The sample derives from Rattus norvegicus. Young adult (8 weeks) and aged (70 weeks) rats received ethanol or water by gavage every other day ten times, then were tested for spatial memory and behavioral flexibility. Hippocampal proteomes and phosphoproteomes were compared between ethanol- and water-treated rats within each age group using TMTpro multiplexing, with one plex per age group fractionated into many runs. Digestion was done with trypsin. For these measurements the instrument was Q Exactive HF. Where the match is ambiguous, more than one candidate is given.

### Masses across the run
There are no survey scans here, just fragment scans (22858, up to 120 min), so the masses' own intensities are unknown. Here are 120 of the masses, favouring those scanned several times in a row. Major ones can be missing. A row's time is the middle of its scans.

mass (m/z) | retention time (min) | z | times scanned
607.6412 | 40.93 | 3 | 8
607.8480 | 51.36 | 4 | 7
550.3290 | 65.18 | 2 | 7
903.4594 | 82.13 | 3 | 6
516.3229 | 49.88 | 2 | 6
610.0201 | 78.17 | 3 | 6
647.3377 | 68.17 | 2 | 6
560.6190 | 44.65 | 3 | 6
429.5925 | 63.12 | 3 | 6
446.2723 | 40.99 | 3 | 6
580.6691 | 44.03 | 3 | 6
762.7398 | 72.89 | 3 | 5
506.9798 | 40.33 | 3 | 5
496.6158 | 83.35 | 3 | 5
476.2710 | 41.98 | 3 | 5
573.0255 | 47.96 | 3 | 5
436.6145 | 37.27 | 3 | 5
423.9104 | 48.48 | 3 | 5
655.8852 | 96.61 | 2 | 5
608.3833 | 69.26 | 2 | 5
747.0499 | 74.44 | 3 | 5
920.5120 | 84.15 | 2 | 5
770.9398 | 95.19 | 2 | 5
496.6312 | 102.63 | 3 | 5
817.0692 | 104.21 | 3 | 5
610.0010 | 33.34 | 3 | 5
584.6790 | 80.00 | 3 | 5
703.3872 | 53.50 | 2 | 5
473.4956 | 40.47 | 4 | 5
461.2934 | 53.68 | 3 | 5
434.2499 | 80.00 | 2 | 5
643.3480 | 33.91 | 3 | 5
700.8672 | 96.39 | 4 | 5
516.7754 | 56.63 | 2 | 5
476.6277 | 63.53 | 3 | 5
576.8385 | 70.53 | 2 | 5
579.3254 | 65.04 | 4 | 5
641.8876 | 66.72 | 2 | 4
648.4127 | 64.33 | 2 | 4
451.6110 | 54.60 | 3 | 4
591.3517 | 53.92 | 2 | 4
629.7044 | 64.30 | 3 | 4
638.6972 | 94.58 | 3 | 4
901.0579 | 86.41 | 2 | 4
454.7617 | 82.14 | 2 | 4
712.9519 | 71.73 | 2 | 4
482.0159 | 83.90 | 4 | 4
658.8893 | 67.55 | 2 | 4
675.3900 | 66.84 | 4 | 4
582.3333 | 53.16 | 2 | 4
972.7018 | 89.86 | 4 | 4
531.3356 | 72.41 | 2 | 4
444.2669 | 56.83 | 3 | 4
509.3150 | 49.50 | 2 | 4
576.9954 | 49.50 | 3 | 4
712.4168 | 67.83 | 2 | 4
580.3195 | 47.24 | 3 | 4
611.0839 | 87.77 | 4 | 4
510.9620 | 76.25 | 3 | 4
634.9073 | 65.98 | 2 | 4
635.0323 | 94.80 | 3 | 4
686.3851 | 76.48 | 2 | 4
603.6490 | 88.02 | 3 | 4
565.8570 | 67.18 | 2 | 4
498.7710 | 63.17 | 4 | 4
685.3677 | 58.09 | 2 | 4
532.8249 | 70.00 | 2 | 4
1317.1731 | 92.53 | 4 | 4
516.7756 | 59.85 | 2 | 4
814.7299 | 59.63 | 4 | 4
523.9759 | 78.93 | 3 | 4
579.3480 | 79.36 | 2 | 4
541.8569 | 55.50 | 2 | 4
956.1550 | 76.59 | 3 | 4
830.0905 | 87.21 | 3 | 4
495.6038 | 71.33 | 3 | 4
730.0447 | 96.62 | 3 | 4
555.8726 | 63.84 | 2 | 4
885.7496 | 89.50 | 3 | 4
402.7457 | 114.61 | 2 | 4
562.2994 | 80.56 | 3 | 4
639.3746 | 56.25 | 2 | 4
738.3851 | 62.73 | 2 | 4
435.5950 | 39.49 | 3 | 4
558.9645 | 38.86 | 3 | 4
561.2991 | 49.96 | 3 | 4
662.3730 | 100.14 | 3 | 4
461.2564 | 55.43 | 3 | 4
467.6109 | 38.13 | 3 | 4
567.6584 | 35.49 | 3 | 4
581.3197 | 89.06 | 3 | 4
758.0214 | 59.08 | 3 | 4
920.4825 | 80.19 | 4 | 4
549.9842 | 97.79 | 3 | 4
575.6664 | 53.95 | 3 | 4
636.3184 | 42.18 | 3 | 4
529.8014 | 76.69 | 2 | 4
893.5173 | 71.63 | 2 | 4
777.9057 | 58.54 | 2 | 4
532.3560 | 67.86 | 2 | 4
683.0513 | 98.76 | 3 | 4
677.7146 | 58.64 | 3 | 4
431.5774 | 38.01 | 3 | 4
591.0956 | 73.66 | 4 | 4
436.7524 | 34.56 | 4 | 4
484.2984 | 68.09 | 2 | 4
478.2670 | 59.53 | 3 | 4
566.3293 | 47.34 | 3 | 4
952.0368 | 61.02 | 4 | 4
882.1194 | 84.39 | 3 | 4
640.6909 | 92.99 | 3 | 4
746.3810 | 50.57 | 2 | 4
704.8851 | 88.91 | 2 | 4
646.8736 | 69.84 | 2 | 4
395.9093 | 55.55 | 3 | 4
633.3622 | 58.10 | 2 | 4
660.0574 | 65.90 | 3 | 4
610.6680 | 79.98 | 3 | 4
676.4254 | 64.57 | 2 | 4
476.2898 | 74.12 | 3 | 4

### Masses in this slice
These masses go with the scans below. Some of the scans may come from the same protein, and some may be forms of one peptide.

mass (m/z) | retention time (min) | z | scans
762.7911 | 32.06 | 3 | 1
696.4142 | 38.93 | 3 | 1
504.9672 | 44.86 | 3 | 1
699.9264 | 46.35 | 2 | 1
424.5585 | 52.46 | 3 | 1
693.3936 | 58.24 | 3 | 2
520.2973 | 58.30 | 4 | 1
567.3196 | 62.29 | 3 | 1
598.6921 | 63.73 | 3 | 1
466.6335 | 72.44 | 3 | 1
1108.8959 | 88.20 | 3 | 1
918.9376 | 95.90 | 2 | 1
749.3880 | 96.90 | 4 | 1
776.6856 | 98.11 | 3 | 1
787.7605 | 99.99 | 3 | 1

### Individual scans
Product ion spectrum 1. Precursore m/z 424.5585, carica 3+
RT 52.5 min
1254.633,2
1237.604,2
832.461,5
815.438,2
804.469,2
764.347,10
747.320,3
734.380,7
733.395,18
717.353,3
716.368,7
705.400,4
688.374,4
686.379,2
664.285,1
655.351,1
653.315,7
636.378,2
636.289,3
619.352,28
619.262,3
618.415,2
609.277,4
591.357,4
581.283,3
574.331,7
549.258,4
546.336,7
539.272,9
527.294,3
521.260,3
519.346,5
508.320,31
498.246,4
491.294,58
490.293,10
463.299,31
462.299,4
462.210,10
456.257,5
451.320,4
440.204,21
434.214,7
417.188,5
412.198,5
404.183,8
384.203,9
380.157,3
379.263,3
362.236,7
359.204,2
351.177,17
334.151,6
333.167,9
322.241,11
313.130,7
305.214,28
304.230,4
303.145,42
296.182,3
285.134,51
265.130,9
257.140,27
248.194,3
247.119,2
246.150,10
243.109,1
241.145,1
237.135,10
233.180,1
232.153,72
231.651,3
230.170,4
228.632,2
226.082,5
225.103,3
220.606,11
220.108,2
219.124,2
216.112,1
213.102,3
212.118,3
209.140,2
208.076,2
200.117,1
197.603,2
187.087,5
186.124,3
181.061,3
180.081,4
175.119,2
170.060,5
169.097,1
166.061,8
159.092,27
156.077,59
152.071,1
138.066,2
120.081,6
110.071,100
Putative IDs:
1. (+304.21)-WQNVHFH | 99%
Source protein: Calcium/calmodulin-dependent protein kinase type II subunit beta (Camk2b, P08413)
Labelled peaks:
H immonium: 110.071
F immonium: 120.081
y1-H2O: 138.066
y1: 156.077
W immonium: 159.092
internal-VH-CO: 209.140
y3++: 220.606
internal-VH: 237.135
internal-QN: 243.109
y2-H2O: 285.134
y2: 303.145
intact tag: 305.214
internal-NVH: 351.177
internal-VHF: 384.203
y3: 440.204
a1: 463.299
b1: 491.294
internal-NVHF: 498.246
y4-H2O: 521.260
y4: 539.272
a2: 591.357
b2: 619.352
y5-NH3: 636.289
y5: 653.315
a3: 705.400
b3-NH3: 716.368
b3: 733.395
y6-NH3: 764.347
a4: 804.469
b4-NH3: 815.438
b4: 832.461

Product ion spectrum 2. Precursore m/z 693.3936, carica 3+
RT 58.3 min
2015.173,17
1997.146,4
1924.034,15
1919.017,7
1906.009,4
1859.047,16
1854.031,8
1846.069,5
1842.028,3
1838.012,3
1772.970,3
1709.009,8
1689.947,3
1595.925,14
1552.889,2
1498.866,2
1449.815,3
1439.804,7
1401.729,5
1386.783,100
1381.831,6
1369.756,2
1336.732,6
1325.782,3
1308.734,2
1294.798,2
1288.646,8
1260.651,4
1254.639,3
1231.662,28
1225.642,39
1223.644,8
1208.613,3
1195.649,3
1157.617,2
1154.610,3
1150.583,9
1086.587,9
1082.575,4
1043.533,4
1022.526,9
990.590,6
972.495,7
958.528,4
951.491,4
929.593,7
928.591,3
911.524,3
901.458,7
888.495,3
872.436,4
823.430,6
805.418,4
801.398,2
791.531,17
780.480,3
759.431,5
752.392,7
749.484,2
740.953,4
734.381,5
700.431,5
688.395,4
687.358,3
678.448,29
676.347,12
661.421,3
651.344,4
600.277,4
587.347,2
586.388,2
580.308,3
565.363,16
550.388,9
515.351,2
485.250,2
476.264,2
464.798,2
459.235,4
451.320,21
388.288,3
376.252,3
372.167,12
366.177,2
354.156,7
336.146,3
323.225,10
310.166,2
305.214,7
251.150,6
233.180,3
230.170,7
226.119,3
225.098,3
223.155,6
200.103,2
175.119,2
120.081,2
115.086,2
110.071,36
Putative IDs:
1. (+304.21)-AGM(+15.99)ATAQAQHLLNK(+304.21) | 99%
Source protein: Glutathione S-transferase kappa 1 (Gstk1, P24473)
Labelled peaks:
H immonium: 110.071
intact tag: 305.214
b1: 376.252
y1: 451.320
y5++: 464.798
y2: 565.363
b3: 580.308
b4-CH4SO: 587.347
b4: 651.344
y3-NH3: 661.421
y3: 678.448
b5-CH4SO: 688.395
b5-H2O: 734.381
b5: 752.392
b6-CH4SO: 759.431
y4: 791.531
b6-H2O: 805.418
b6: 823.430
y5: 928.591
b7: 951.491
b8-CH4SO: 958.528
b8: 1022.526
b9-CH4SO: 1086.587
b9: 1150.583
b10-CH4SO: 1223.644
b11-CH4SO: 1336.732
b12-CH4SO: 1449.815
y11: 1498.866

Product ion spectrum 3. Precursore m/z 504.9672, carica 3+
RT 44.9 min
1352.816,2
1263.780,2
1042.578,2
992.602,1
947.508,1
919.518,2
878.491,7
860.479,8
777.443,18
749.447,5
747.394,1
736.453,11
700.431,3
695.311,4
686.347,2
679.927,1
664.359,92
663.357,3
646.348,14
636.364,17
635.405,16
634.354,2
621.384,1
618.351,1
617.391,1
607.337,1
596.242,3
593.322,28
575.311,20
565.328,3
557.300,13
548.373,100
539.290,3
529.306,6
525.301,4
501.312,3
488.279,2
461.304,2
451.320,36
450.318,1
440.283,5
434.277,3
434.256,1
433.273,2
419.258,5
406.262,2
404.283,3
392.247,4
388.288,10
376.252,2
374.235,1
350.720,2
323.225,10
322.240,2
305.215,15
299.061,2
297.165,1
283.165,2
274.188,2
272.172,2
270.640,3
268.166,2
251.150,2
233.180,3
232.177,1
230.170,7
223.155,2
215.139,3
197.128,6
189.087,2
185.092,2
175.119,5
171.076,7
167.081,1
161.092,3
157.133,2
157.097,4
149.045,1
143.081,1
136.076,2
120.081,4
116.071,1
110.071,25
Putative IDs:
1. (+304.21)-NSSAITSPK(+304.21) | 99%
Source protein: Calcium/calmodulin-dependent protein kinase type II subunit beta (Camk2b, P08413)
Labelled peaks:
internal-SP-CO: 157.097
internal-TS-CO: 161.092
internal-SP-H2O: 167.081
internal-TS-H2O: 171.076
internal-SP: 185.092
internal-TS: 189.087
internal-IT-H2O: 197.128
internal-IT: 215.139
intact tag: 305.215
b1: 419.258
y1: 451.320
b2-H2O: 488.279
y2: 548.373
a3: 565.328
b3-H2O: 575.311
b3: 593.322
y3-H2O: 617.391
y3: 635.405
a4: 636.364
b4-H2O: 646.348
b4: 664.359
y4: 736.453
a5: 749.447
b5: 777.443
b6-H2O: 860.479
b6: 878.491
b7-H2O: 947.508

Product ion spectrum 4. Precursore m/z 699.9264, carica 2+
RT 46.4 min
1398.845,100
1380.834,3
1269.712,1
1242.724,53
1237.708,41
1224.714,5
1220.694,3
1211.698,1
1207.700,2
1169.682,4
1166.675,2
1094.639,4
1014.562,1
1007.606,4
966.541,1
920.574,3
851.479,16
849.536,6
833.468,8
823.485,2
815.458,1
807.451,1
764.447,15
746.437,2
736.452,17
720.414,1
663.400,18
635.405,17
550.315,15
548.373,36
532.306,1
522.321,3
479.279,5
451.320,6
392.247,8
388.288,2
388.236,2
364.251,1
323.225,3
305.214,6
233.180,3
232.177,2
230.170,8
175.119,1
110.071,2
Against scan 3, the neutral mass is about 114.04 Da lighter. Shared peaks include scan 3's y1, y2, y3 and y4. Moved by the same mass: that scan's b3 to 479.279 (b2 here), b4 to 550.315 (b3 here), b5 to 663.400 (b4 here), b6 to 764.447 (b5 here).
Putative IDs:
1. (+304.21)-SSAITSPK(+304.21) | 99%
Source protein: Calcium/calmodulin-dependent protein kinase type II subunit beta (Camk2b, P08413)
Labelled peaks:
intact tag: 305.214
a1: 364.251
b1: 392.247
y1: 451.320
b2: 479.279
a3: 522.321
b3-H2O: 532.306
y2: 548.373
b3: 550.315
y3: 635.405
b4: 663.400
y4: 736.452
b5-H2O: 746.437
b5: 764.447
a6: 823.485
b6-H2O: 833.468
y5: 849.536
b6: 851.479
y6: 920.574
y7: 1007.606
precursor: 1398.845

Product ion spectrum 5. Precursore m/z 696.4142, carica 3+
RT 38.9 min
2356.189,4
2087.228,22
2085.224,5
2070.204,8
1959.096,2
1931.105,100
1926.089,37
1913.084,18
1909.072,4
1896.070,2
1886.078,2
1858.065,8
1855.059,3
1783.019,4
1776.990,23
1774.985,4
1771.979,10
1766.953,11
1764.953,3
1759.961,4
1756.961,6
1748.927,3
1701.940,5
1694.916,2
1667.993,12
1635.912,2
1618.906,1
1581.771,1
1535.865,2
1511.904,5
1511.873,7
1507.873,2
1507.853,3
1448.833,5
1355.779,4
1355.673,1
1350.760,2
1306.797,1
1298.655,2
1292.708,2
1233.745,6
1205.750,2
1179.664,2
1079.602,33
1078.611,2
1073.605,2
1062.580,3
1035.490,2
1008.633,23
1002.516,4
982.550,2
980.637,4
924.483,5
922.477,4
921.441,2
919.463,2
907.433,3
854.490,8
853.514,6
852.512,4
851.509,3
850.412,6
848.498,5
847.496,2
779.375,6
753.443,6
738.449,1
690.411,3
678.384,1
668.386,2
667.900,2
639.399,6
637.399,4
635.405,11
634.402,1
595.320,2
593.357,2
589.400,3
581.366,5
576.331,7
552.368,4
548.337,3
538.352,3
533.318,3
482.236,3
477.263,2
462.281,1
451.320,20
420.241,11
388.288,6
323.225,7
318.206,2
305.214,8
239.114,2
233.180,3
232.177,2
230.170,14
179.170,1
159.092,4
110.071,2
Putative IDs:
1. (+304.21)-DGVK(+304.21)PQTNSTK(+304.21) | 99%
Source protein: Calcium/calmodulin-dependent protein kinase type II subunit beta (Camk2b, P08413)
Labelled peaks:
intact tag: 305.214
b1: 420.241
y1: 451.320
b2: 477.263
a3: 548.337
y2: 552.368
b3: 576.331
internal-GVK(+304.21): 589.400
y3: 639.399
b7++: 667.900
precursor-H2O+++: 690.411
y4: 753.443
y5: 854.490
a4: 980.637
y6: 982.550
b4: 1008.633
y7-NH3: 1062.580
y7: 1079.602
a6: 1205.750
b6: 1233.745
b8: 1448.833
a9: 1507.873
y8: 1511.904
b9: 1535.865
b10-H2O: 1618.906
y10: 1667.993
precursor: 2087.228

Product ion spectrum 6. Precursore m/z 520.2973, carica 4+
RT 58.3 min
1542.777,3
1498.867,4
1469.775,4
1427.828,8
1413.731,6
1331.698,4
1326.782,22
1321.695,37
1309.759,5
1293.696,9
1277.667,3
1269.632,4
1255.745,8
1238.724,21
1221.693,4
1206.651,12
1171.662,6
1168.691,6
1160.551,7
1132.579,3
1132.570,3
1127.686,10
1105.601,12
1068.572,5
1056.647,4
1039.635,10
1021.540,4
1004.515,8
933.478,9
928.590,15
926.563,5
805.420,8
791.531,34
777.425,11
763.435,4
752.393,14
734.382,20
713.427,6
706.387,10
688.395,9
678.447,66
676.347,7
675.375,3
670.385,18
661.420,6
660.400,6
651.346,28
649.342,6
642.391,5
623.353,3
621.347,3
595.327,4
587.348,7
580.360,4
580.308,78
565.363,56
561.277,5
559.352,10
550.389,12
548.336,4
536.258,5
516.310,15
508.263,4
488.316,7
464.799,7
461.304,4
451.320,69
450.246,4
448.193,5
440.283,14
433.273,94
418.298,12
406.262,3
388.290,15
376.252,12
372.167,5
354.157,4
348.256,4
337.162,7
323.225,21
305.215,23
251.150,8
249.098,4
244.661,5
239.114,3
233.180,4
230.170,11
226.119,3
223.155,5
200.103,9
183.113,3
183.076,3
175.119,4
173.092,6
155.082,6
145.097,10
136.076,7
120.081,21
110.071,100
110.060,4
The same neutral mass as scan 2, at another charge and at about the same time. Recurring here: that scan's b5, y1, y2, y3, y4, y5, y5++ and y11.
Putative IDs:
1. (+304.21)-AGM(+15.99)ATAQAQHLLNK(+304.21) | 99%
Source protein: Glutathione S-transferase kappa 1 (Gstk1, P24473)
Labelled peaks:
H immonium: 110.071
internal-AT-CO: 145.097
internal-AT-H2O: 155.082
internal-AT: 173.092
internal-AQ: 200.103
internal-HL-CO: 223.155
internal-HL: 251.150
intact tag: 305.215
internal-AQH: 337.162
a1: 348.256
b1: 376.252
b2: 433.273
internal-AQHL: 450.246
y1: 451.320
y5++: 464.799
b3-CH4SO: 516.310
y2-NH3: 548.336
y2: 565.363
b3: 580.308
b4-CH4SO: 587.348
a4: 623.353
b4: 651.346
y3-NH3: 661.420
y3: 678.447
b5-CH4SO: 688.395
b5-H2O: 734.382
b5: 752.393
y4: 791.531
b6-H2O: 805.420
y5: 928.590
b7-H2O: 933.478
b8-H2O: 1004.515
y6: 1056.647
y7: 1127.686
b9-H2O: 1132.570
y8-NH3: 1238.724
y8: 1255.745
b10-H2O: 1269.632
y9-NH3: 1309.759
y9: 1326.782
y10: 1427.828
y11: 1498.867

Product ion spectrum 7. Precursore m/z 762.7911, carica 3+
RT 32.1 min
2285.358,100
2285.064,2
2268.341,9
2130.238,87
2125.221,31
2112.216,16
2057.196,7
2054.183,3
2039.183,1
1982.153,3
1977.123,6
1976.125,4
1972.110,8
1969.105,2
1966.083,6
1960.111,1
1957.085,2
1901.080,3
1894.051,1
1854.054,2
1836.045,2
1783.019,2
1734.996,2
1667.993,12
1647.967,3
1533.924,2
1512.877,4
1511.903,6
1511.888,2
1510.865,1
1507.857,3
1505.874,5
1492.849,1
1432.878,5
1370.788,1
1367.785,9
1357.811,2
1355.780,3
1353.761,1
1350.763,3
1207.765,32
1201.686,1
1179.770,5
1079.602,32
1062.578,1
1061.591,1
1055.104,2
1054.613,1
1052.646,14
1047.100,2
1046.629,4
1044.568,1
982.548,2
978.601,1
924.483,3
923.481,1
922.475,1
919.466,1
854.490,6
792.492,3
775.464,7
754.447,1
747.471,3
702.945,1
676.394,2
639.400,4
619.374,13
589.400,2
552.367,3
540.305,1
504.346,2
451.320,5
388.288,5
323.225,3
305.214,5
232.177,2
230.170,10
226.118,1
Compared with scan 5, the neutral mass is about 199.13 Da heavier. Shared peaks include that scan's y1, y2, y3, y5, y6, y7, y8 and y10. Moved by the same mass: that scan's b1 to 619.374 (b3 here), b2 to 676.394 (b4 here), b3 to 775.464 (b5 here), b4 to 1207.765 (b6 here), b6 to 1432.878 (b8 here).
Putative IDs:
1. K(+304.21)ADGVK(+304.21)PQTNSTK(+304.21) | 70%
2. (+304.21)-KADGVK(+304.21)PQTNSTK(+304.21) | 25%
The peaks do not settle the modification site.
Source protein: Calcium/calmodulin-dependent protein kinase type II subunit beta (Camk2b, P08413)
Labelled peaks under the best match:
intact tag: 305.214
y1: 451.320
b2: 504.346
y7++: 540.305
y2: 552.367
internal-GVK(+304.21): 589.400
b3: 619.374
y3: 639.400
b4: 676.394
a5: 747.471
b5: 775.464
y5: 854.490
y6: 982.548
y7-H2O: 1061.591
y7-NH3: 1062.578
y7: 1079.602
a6: 1179.770
b6: 1207.765
b8: 1432.878
y8: 1511.903
b9: 1533.924
b10: 1647.967
y10: 1667.993
b11: 1734.996
y11: 1783.019
b12: 1836.045
y12: 1854.054

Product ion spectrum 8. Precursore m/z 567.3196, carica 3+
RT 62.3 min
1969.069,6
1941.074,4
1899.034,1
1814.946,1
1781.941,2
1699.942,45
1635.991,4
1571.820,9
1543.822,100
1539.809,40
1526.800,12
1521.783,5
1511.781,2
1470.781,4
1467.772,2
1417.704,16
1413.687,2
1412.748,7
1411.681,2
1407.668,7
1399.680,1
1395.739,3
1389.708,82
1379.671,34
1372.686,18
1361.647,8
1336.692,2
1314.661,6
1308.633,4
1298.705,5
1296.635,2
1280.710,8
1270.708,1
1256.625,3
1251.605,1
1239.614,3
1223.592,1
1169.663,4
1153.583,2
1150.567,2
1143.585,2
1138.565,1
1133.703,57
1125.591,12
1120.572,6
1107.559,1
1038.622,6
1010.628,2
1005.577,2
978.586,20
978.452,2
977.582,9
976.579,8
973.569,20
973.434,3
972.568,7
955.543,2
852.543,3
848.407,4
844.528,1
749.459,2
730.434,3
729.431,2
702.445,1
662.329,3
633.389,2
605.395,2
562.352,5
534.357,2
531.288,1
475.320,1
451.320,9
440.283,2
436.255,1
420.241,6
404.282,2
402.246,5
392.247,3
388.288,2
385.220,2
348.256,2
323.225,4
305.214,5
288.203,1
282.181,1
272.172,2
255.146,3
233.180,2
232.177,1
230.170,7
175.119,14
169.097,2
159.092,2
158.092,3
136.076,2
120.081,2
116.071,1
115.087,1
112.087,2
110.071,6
Putative IDs:
1. (+304.21)-DK(+304.21)WMENLR | 90%
Source protein: RAS protein activator like 2 (Rasal2, A0A8I6ABU3)
Labelled peaks:
R-NH3 immonium: 112.087
y1-NH3: 158.092
W immonium: 159.092
y1: 175.119
y2: 288.203
intact tag: 305.214
y3-NH3: 385.220
a1: 392.247
y3: 402.246
b1: 420.241
y4: 531.288
y5: 662.329
y6: 848.407
b2: 852.543
a3: 1010.628
b3: 1038.622
b4: 1169.663
a5: 1270.708
y7: 1280.710
b5: 1298.705
b6: 1412.748
precursor: 1699.942

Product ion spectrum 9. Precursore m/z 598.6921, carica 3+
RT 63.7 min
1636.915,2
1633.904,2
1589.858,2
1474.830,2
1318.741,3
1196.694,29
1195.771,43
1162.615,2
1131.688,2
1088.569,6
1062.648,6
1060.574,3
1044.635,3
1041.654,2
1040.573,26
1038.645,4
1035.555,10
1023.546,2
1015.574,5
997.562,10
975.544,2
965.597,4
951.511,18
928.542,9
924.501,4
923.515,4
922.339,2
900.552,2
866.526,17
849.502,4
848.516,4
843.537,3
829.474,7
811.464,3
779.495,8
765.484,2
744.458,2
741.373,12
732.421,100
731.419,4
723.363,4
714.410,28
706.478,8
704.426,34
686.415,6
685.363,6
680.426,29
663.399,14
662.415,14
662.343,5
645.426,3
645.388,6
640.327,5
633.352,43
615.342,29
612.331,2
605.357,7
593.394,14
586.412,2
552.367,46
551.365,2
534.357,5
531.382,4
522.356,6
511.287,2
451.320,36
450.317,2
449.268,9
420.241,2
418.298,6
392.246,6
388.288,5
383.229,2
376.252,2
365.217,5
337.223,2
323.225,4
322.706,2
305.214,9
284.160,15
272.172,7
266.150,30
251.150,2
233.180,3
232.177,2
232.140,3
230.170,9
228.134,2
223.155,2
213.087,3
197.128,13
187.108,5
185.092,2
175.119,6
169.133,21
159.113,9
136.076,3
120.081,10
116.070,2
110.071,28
Putative IDs:
1. (+304.21)-SGPSVPVSVQTK(+304.21) | 99%
Source protein: WW domain-binding protein 11 (Wbp11, Q5PQQ2)
Labelled peaks:
internal-SV-CO: 159.113
internal-VP-CO: 169.133
internal-PS: 185.092
internal-SV: 187.108
internal-VP: 197.128
internal-VQ: 228.134
internal-PSV-H2O: 266.150
internal-PSV: 284.160
intact tag: 305.214
internal-SVPV: 383.229
b1: 392.246
b2: 449.268
y1: 451.320
internal-PVSVQ: 511.287
y2-H2O: 534.357
y2: 552.367
a4: 605.357
internal-PVSVQT: 612.331
b4-H2O: 615.342
b4: 633.352
y3-H2O: 662.415
y3-NH3: 663.399
y3: 680.426
a5: 704.426
b5-H2O: 714.410
b5: 732.421
y4: 779.495
b6-H2O: 811.464
b6: 829.474
y5-H2O: 848.516
y5-NH3: 849.502
y5: 866.526
a7: 900.552
b7: 928.542
y6: 965.597
b8-H2O: 997.562
b8: 1015.574
y7-H2O: 1044.635
y7: 1062.648

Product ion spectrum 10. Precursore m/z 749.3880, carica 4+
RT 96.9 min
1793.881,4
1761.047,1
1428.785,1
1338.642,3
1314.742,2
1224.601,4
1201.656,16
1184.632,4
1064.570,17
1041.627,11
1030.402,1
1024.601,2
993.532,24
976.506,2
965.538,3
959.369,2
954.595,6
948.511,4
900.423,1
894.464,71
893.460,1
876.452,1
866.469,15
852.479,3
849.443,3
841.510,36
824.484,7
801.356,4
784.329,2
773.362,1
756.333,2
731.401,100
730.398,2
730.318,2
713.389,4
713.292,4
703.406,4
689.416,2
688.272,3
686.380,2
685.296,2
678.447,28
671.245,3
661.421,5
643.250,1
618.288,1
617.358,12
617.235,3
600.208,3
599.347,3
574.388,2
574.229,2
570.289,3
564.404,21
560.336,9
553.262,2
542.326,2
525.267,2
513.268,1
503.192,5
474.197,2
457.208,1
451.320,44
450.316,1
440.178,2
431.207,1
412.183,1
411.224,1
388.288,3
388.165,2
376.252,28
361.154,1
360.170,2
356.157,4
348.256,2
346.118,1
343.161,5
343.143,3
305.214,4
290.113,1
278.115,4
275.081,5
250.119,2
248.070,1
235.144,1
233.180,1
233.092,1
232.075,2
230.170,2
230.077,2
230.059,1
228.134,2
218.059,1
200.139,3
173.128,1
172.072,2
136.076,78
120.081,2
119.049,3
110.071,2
Putative IDs:
1. (+304.21)-APSGNYVAC(+57.02)GGLDNIC(+57.02)SIYNLK(+304.21) | 99%
Source protein: Guanine nucleotide-binding protein G(I)/G(S)/G(T) subunit beta-1 (Gnb1, P54311) (or a close relative)
Labelled peaks:
Y immonium: 136.076
internal-GN: 172.072
internal-NI-CO: 200.139
internal-C(+57.02)G: 218.059
internal-NI: 228.134
internal-C(+57.02)S-H2O: 230.059
internal-DN: 230.077
internal-AC(+57.02): 232.075
internal-C(+57.02)S: 248.070
internal-NY-CO: 250.119
internal-C(+57.02)GG: 275.081
internal-NY: 278.115
intact tag: 305.214
internal-IC(+57.02)S-H2O: 343.143
internal-LDN: 343.161
internal-AC(+57.02)GG: 346.118
a1: 348.256
internal-PSGN: 356.157
internal-IC(+57.02)S: 361.154
b1: 376.252
internal-NIC(+57.02): 388.165
y1: 451.320
internal-DNIC(+57.02): 503.192
b3-H2O: 542.326
b3: 560.336
y2: 564.404
b4-H2O: 599.347
b4: 617.358
internal-PSGNYV: 618.288
y3-NH3: 661.421
y3: 678.447
a5: 703.406
b5-H2O: 713.389
b5: 731.401
y4-NH3: 824.484
y4: 841.510
a6: 866.469
b6-H2O: 876.452
b6: 894.464
y5: 954.595
a7: 965.538
b7-NH3: 976.506
b7: 993.532
y6-NH3: 1024.601
y6: 1041.627
b8: 1064.570
y7-NH3: 1184.632
y7: 1201.656
b9: 1224.601
y8: 1314.742
b11: 1338.642
y9: 1428.785
b15: 1793.881

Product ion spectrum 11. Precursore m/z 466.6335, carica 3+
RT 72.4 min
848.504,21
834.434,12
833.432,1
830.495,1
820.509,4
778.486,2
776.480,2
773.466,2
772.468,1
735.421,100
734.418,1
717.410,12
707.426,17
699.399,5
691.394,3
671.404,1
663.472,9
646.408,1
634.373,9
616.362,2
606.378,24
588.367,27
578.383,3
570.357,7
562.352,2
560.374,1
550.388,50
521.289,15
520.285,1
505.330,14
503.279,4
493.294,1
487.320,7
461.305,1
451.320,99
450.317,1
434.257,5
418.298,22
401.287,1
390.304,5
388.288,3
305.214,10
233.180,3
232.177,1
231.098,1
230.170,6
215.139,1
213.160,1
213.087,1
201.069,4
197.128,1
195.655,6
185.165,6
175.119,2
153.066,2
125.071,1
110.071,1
Putative IDs:
1. (+304.21)-ISTELVK(+304.21) | 98%
Source protein: Glutathione S-transferase kappa 1 (Gstk1, P24473)
Labelled peaks:
internal-LV-CO: 185.165
internal-TE-H2O: 213.087
internal-LV: 213.160
internal-TE: 231.098
intact tag: 305.214
a1: 390.304
b1: 418.298
y1: 451.320
b2-H2O: 487.320
b2: 505.330
y2: 550.388
a3: 578.383
b3-H2O: 588.367
b3: 606.378
y3: 663.472
a4: 707.426
b4-H2O: 717.410
b4: 735.421
a5: 820.509
b5-H2O: 830.495
b5: 848.504

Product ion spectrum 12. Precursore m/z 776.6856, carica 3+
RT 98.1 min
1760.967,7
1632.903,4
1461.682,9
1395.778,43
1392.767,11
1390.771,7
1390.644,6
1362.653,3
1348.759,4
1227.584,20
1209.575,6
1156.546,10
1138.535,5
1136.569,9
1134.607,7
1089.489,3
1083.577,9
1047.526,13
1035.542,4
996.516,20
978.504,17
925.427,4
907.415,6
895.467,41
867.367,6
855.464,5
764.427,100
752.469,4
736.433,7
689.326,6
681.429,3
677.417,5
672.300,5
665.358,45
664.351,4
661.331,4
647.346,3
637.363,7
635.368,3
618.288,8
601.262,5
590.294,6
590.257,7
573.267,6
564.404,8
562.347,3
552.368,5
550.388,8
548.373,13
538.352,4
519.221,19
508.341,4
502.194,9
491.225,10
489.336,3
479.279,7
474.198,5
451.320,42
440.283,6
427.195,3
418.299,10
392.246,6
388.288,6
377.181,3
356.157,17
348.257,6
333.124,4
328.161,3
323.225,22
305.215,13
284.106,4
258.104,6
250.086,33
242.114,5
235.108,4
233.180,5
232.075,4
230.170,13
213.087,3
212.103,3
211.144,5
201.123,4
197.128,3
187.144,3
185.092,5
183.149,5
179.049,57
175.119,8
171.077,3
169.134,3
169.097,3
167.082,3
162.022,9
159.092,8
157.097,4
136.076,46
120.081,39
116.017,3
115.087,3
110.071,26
Putative IDs:
1. (+304.21)-SSWVMTC(+57.02)AYAPSGNYVAC(+57.02) | 99%
Source protein: Guanine nucleotide-binding protein G(I)/G(S)/G(T) subunit beta-1 (Gnb1, P54311) (or a close relative)
Labelled peaks:
Y immonium: 136.076
internal-PS-CO: 157.097
W immonium: 159.092
internal-PS-H2O: 167.082
internal-AP: 169.097
y1: 179.049
internal-PS: 185.092
y2-H2O: 232.075
internal-AY: 235.108
internal-PSG: 242.114
y2: 250.086
intact tag: 305.215
internal-TC(+57.02)A: 333.124
internal-PSGN: 356.157
internal-NYV: 377.181
b1: 392.246
b2: 479.279
internal-PSGNY: 519.221
internal-PSGNYV: 618.288
a3: 637.363
b3-H2O: 647.346
b3: 665.358
a4: 736.433
b4: 764.427
y8: 867.367
b5: 895.467
b6-H2O: 978.504
b6: 996.516
b7-H2O: 1138.535
b7: 1156.546
b8-H2O: 1209.575
b8: 1227.584
a9: 1362.653
b9: 1390.644
b10: 1461.682

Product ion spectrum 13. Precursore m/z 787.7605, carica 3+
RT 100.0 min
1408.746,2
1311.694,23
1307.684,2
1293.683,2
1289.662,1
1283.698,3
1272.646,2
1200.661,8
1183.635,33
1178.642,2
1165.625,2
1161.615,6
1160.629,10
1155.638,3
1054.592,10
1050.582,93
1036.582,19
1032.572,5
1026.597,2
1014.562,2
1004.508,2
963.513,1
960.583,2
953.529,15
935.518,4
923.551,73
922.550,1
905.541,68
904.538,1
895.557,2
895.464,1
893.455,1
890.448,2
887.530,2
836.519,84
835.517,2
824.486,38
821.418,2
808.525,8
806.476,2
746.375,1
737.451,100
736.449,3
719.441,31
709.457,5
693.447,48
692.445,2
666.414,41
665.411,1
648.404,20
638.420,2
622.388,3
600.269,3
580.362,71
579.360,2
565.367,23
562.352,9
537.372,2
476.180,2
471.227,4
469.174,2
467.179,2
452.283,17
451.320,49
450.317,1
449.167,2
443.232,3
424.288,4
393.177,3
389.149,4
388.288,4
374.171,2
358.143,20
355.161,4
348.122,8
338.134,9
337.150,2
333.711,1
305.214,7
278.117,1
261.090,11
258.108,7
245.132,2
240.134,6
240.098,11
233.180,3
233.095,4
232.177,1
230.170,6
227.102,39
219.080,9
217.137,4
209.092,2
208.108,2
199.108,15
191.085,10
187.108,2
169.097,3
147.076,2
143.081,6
Putative IDs:
1. (+304.21)-FLTAVSMEQPEMLEK(+304.21) | 99%
Source protein: Glutathione S-transferase kappa 1 (Gstk1, P24473)
Labelled peaks:
internal-VS-H2O: 169.097
internal-VS: 187.108
internal-SM-CO: 191.085
internal-PE-CO: 199.108
internal-PE-H2O: 209.092
internal-ML-CO: 217.137
internal-SM: 219.080
internal-PE: 227.102
internal-ME-CO: 233.095
internal-EQ-H2O: 240.098
internal-ML: 245.132
internal-EQ: 258.108
internal-ME: 261.090
intact tag: 305.214
internal-EQP-H2O: 337.150
internal-SME: 348.122
internal-EQP: 355.161
internal-PEM: 358.143
internal-MEQ: 389.149
a1: 424.288
y1: 451.320
b1: 452.283
internal-PEML: 471.227
internal-SMEQ: 476.180
a2: 537.372
y2-H2O: 562.352
b2: 565.367
y2: 580.362
internal-PEMLE: 600.269
a3: 638.420
b3-H2O: 648.404
b3: 666.414
y3: 693.447
a4: 709.457
b4-H2O: 719.441
b4: 737.451
y4-H2O: 806.476
a5: 808.525
y4: 824.486
b5: 836.519
y13-NH3++: 890.448
a6: 895.557
b6-H2O: 905.541
b6: 923.551
y5-H2O: 935.518
y5: 953.529
a7: 1026.597
y6-H2O: 1032.572
b7-H2O: 1036.582
y6: 1050.582
b7: 1054.592
a8: 1155.638
y7-H2O: 1160.629
y7-NH3: 1161.615
b8-H2O: 1165.625
y7: 1178.642
b8: 1183.635
a9: 1283.698
y8-H2O: 1289.662
b9-H2O: 1293.683
y8: 1307.684
b9: 1311.694
b10: 1408.746

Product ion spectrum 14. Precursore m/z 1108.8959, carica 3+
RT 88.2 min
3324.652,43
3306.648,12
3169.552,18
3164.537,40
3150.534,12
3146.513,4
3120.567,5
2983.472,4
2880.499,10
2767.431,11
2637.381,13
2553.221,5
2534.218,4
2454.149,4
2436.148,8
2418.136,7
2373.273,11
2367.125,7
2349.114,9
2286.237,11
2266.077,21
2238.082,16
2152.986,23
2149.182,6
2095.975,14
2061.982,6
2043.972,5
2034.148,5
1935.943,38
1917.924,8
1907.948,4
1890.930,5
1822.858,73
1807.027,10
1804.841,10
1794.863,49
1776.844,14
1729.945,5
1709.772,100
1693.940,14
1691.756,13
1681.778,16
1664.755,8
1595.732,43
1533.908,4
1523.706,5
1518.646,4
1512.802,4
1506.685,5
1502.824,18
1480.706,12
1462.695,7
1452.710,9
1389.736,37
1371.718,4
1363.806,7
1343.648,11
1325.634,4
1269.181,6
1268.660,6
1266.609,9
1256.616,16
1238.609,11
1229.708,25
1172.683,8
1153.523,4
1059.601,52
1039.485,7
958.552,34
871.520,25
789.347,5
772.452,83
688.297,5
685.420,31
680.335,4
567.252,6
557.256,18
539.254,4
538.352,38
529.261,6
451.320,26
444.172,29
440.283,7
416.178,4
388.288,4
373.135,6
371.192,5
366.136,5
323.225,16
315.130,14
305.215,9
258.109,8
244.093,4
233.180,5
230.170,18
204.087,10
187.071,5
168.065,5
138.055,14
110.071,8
Putative IDs:
1. (+304.21)-ADQELMTYSHDNIIC(+57.02)GITSVSFSK(+304.21) | 99%
Source protein: Guanine nucleotide-binding protein G(I)/G(S)/G(T) subunit beta-1 (Gnb1, P54311)
Labelled peaks:
H immonium: 110.071
internal-DQ: 244.093
internal-QE: 258.109
intact tag: 305.215
internal-QEL: 371.192
internal-DQE: 373.135
y1: 451.320
y2: 538.352
y3: 685.420
y4: 772.452
y5: 871.520
y6: 958.552
b15-H2O++: 1039.485
y7: 1059.601
y8: 1172.683
y9: 1229.708
b8-H2O: 1238.609
b8: 1256.616
b9-H2O: 1325.634
b9: 1343.648
y10-H2O: 1371.718
y10: 1389.736
a10: 1452.710
b10-H2O: 1462.695
b10: 1480.706
y11: 1502.824
b11: 1595.732
a12: 1681.778
b12-H2O: 1691.756
b12: 1709.772
y13: 1729.945
a13: 1794.863
b13-H2O: 1804.841
b13: 1822.858
a14: 1907.948
b14-H2O: 1917.924
b14: 1935.943
b15: 2095.975
b16: 2152.986
a17: 2238.082
b17: 2266.077
b18-H2O: 2349.114
b18: 2367.125
b19-H2O: 2436.148
b19: 2454.149
b20: 2553.221
precursor: 3324.652

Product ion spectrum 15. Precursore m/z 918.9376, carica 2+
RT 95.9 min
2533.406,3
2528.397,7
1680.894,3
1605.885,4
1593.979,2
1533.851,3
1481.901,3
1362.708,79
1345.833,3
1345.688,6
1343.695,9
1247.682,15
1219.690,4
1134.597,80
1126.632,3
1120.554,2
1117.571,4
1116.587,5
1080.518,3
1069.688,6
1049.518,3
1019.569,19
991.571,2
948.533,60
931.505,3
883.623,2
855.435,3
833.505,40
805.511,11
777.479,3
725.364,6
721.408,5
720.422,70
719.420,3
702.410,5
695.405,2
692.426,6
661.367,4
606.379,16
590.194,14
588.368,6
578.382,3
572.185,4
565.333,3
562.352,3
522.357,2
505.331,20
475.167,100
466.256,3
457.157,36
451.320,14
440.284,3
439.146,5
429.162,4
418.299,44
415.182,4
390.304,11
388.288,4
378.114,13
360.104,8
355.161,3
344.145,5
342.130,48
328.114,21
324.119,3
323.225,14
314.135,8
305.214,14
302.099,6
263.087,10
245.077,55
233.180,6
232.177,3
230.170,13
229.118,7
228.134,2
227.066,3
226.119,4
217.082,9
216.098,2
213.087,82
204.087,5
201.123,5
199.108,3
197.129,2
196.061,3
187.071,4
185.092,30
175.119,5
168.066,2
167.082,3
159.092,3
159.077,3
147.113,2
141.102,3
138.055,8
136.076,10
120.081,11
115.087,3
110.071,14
Putative IDs:
1. (+304.21)-LSTNIDADLDPDED | 99%
Source protein: Triple QxxK/R motif-containing protein (Triqk, Q5EB66)
Labelled peaks:
internal-DA-CO: 159.077
internal-DP-CO: 185.092
internal-DA: 187.071
internal-ID-CO: 201.123
internal-DP: 213.087
internal-TN: 216.098
internal-NI: 228.134
internal-ID: 229.118
y2-H2O: 245.077
y2: 263.087
internal-DAD: 302.099
intact tag: 305.214
internal-PDE-H2O: 324.119
internal-DPD: 328.114
internal-PDE: 342.130
internal-DLD: 344.145
y3-H2O: 360.104
y3: 378.114
a1: 390.304
internal-IDAD: 415.182
b1: 418.299
y4-H2O: 457.157
y4: 475.167
b2: 505.331
y5-H2O: 572.185
a3: 578.382
b3-H2O: 588.368
y5: 590.194
b3: 606.379
a4: 692.426
b4-H2O: 702.410
b4: 720.422
a5: 805.511
b5: 833.505
b6-NH3: 931.505
b6: 948.533
a7: 991.571
b7: 1019.569
b8-H2O: 1116.587
b8-NH3: 1117.571
b8: 1134.597
a9: 1219.690
b9: 1247.682
b10-NH3: 1345.688
b10: 1362.708

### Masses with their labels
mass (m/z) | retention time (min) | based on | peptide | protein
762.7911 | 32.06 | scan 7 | K(+304.21)ADGVK(+304.21)PQTNSTK(+304.21) (site uncertain) | Camk2b
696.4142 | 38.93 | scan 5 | (+304.21)-DGVK(+304.21)PQTNSTK(+304.21) | Camk2b
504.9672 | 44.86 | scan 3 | (+304.21)-NSSAITSPK(+304.21) | Camk2b
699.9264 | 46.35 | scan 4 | (+304.21)-SSAITSPK(+304.21) | Camk2b
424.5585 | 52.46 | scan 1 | (+304.21)-WQNVHFH | Camk2b
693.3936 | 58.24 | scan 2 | (+304.21)-AGM(+15.99)ATAQAQHLLNK(+304.21) | Gstk1
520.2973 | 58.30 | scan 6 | (+304.21)-AGM(+15.99)ATAQAQHLLNK(+304.21) | Gstk1
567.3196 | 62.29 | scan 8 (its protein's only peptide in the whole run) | (+304.21)-DK(+304.21)WMENLR | Rasal2 (rests on one peptide)
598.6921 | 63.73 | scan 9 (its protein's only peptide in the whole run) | (+304.21)-SGPSVPVSVQTK(+304.21) | Wbp11 (rests on one peptide)
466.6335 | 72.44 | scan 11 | (+304.21)-ISTELVK(+304.21) | Gstk1
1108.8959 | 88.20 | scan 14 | (+304.21)-ADQELMTYSHDNIIC(+57.02)GITSVSFSK(+304.21) | Gnb1
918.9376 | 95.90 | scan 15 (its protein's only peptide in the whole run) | (+304.21)-LSTNIDADLDPDED | Triqk (rests on one peptide)
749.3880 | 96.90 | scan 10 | (+304.21)-APSGNYVAC(+57.02)GGLDNIC(+57.02)SIYNLK(+304.21) | Gnb1 (or a close relative)
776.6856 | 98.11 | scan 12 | (+304.21)-SSWVMTC(+57.02)AYAPSGNYVAC(+57.02) | Gnb1 (or a close relative)
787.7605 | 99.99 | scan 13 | (+304.21)-FLTAVSMEQPEMLEK(+304.21) | Gstk1

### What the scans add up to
- Scans 1, 3, 4, 5 and 7: 5 peptides of Calcium/calmodulin-dependent protein kinase type II subunit beta (Camk2b, P08413). These scans cover residues 348-369 and 526-532 of its 542 residues.
- Scans 2, 6, 11 and 13: 3 peptides of Glutathione S-transferase kappa 1 (Gstk1, P24473). These scans cover residues 102-116 and 145-165 of its 226 residues.
- Scans 10, 12 and 14: 3 peptides of Guanine nucleotide-binding protein G(I)/G(S)/G(T) subunit beta-1 (Gnb1, P54311). These scans cover residues 97-127 and 257-280 of its 340 residues. 2 of the peptides could also come from a close relative.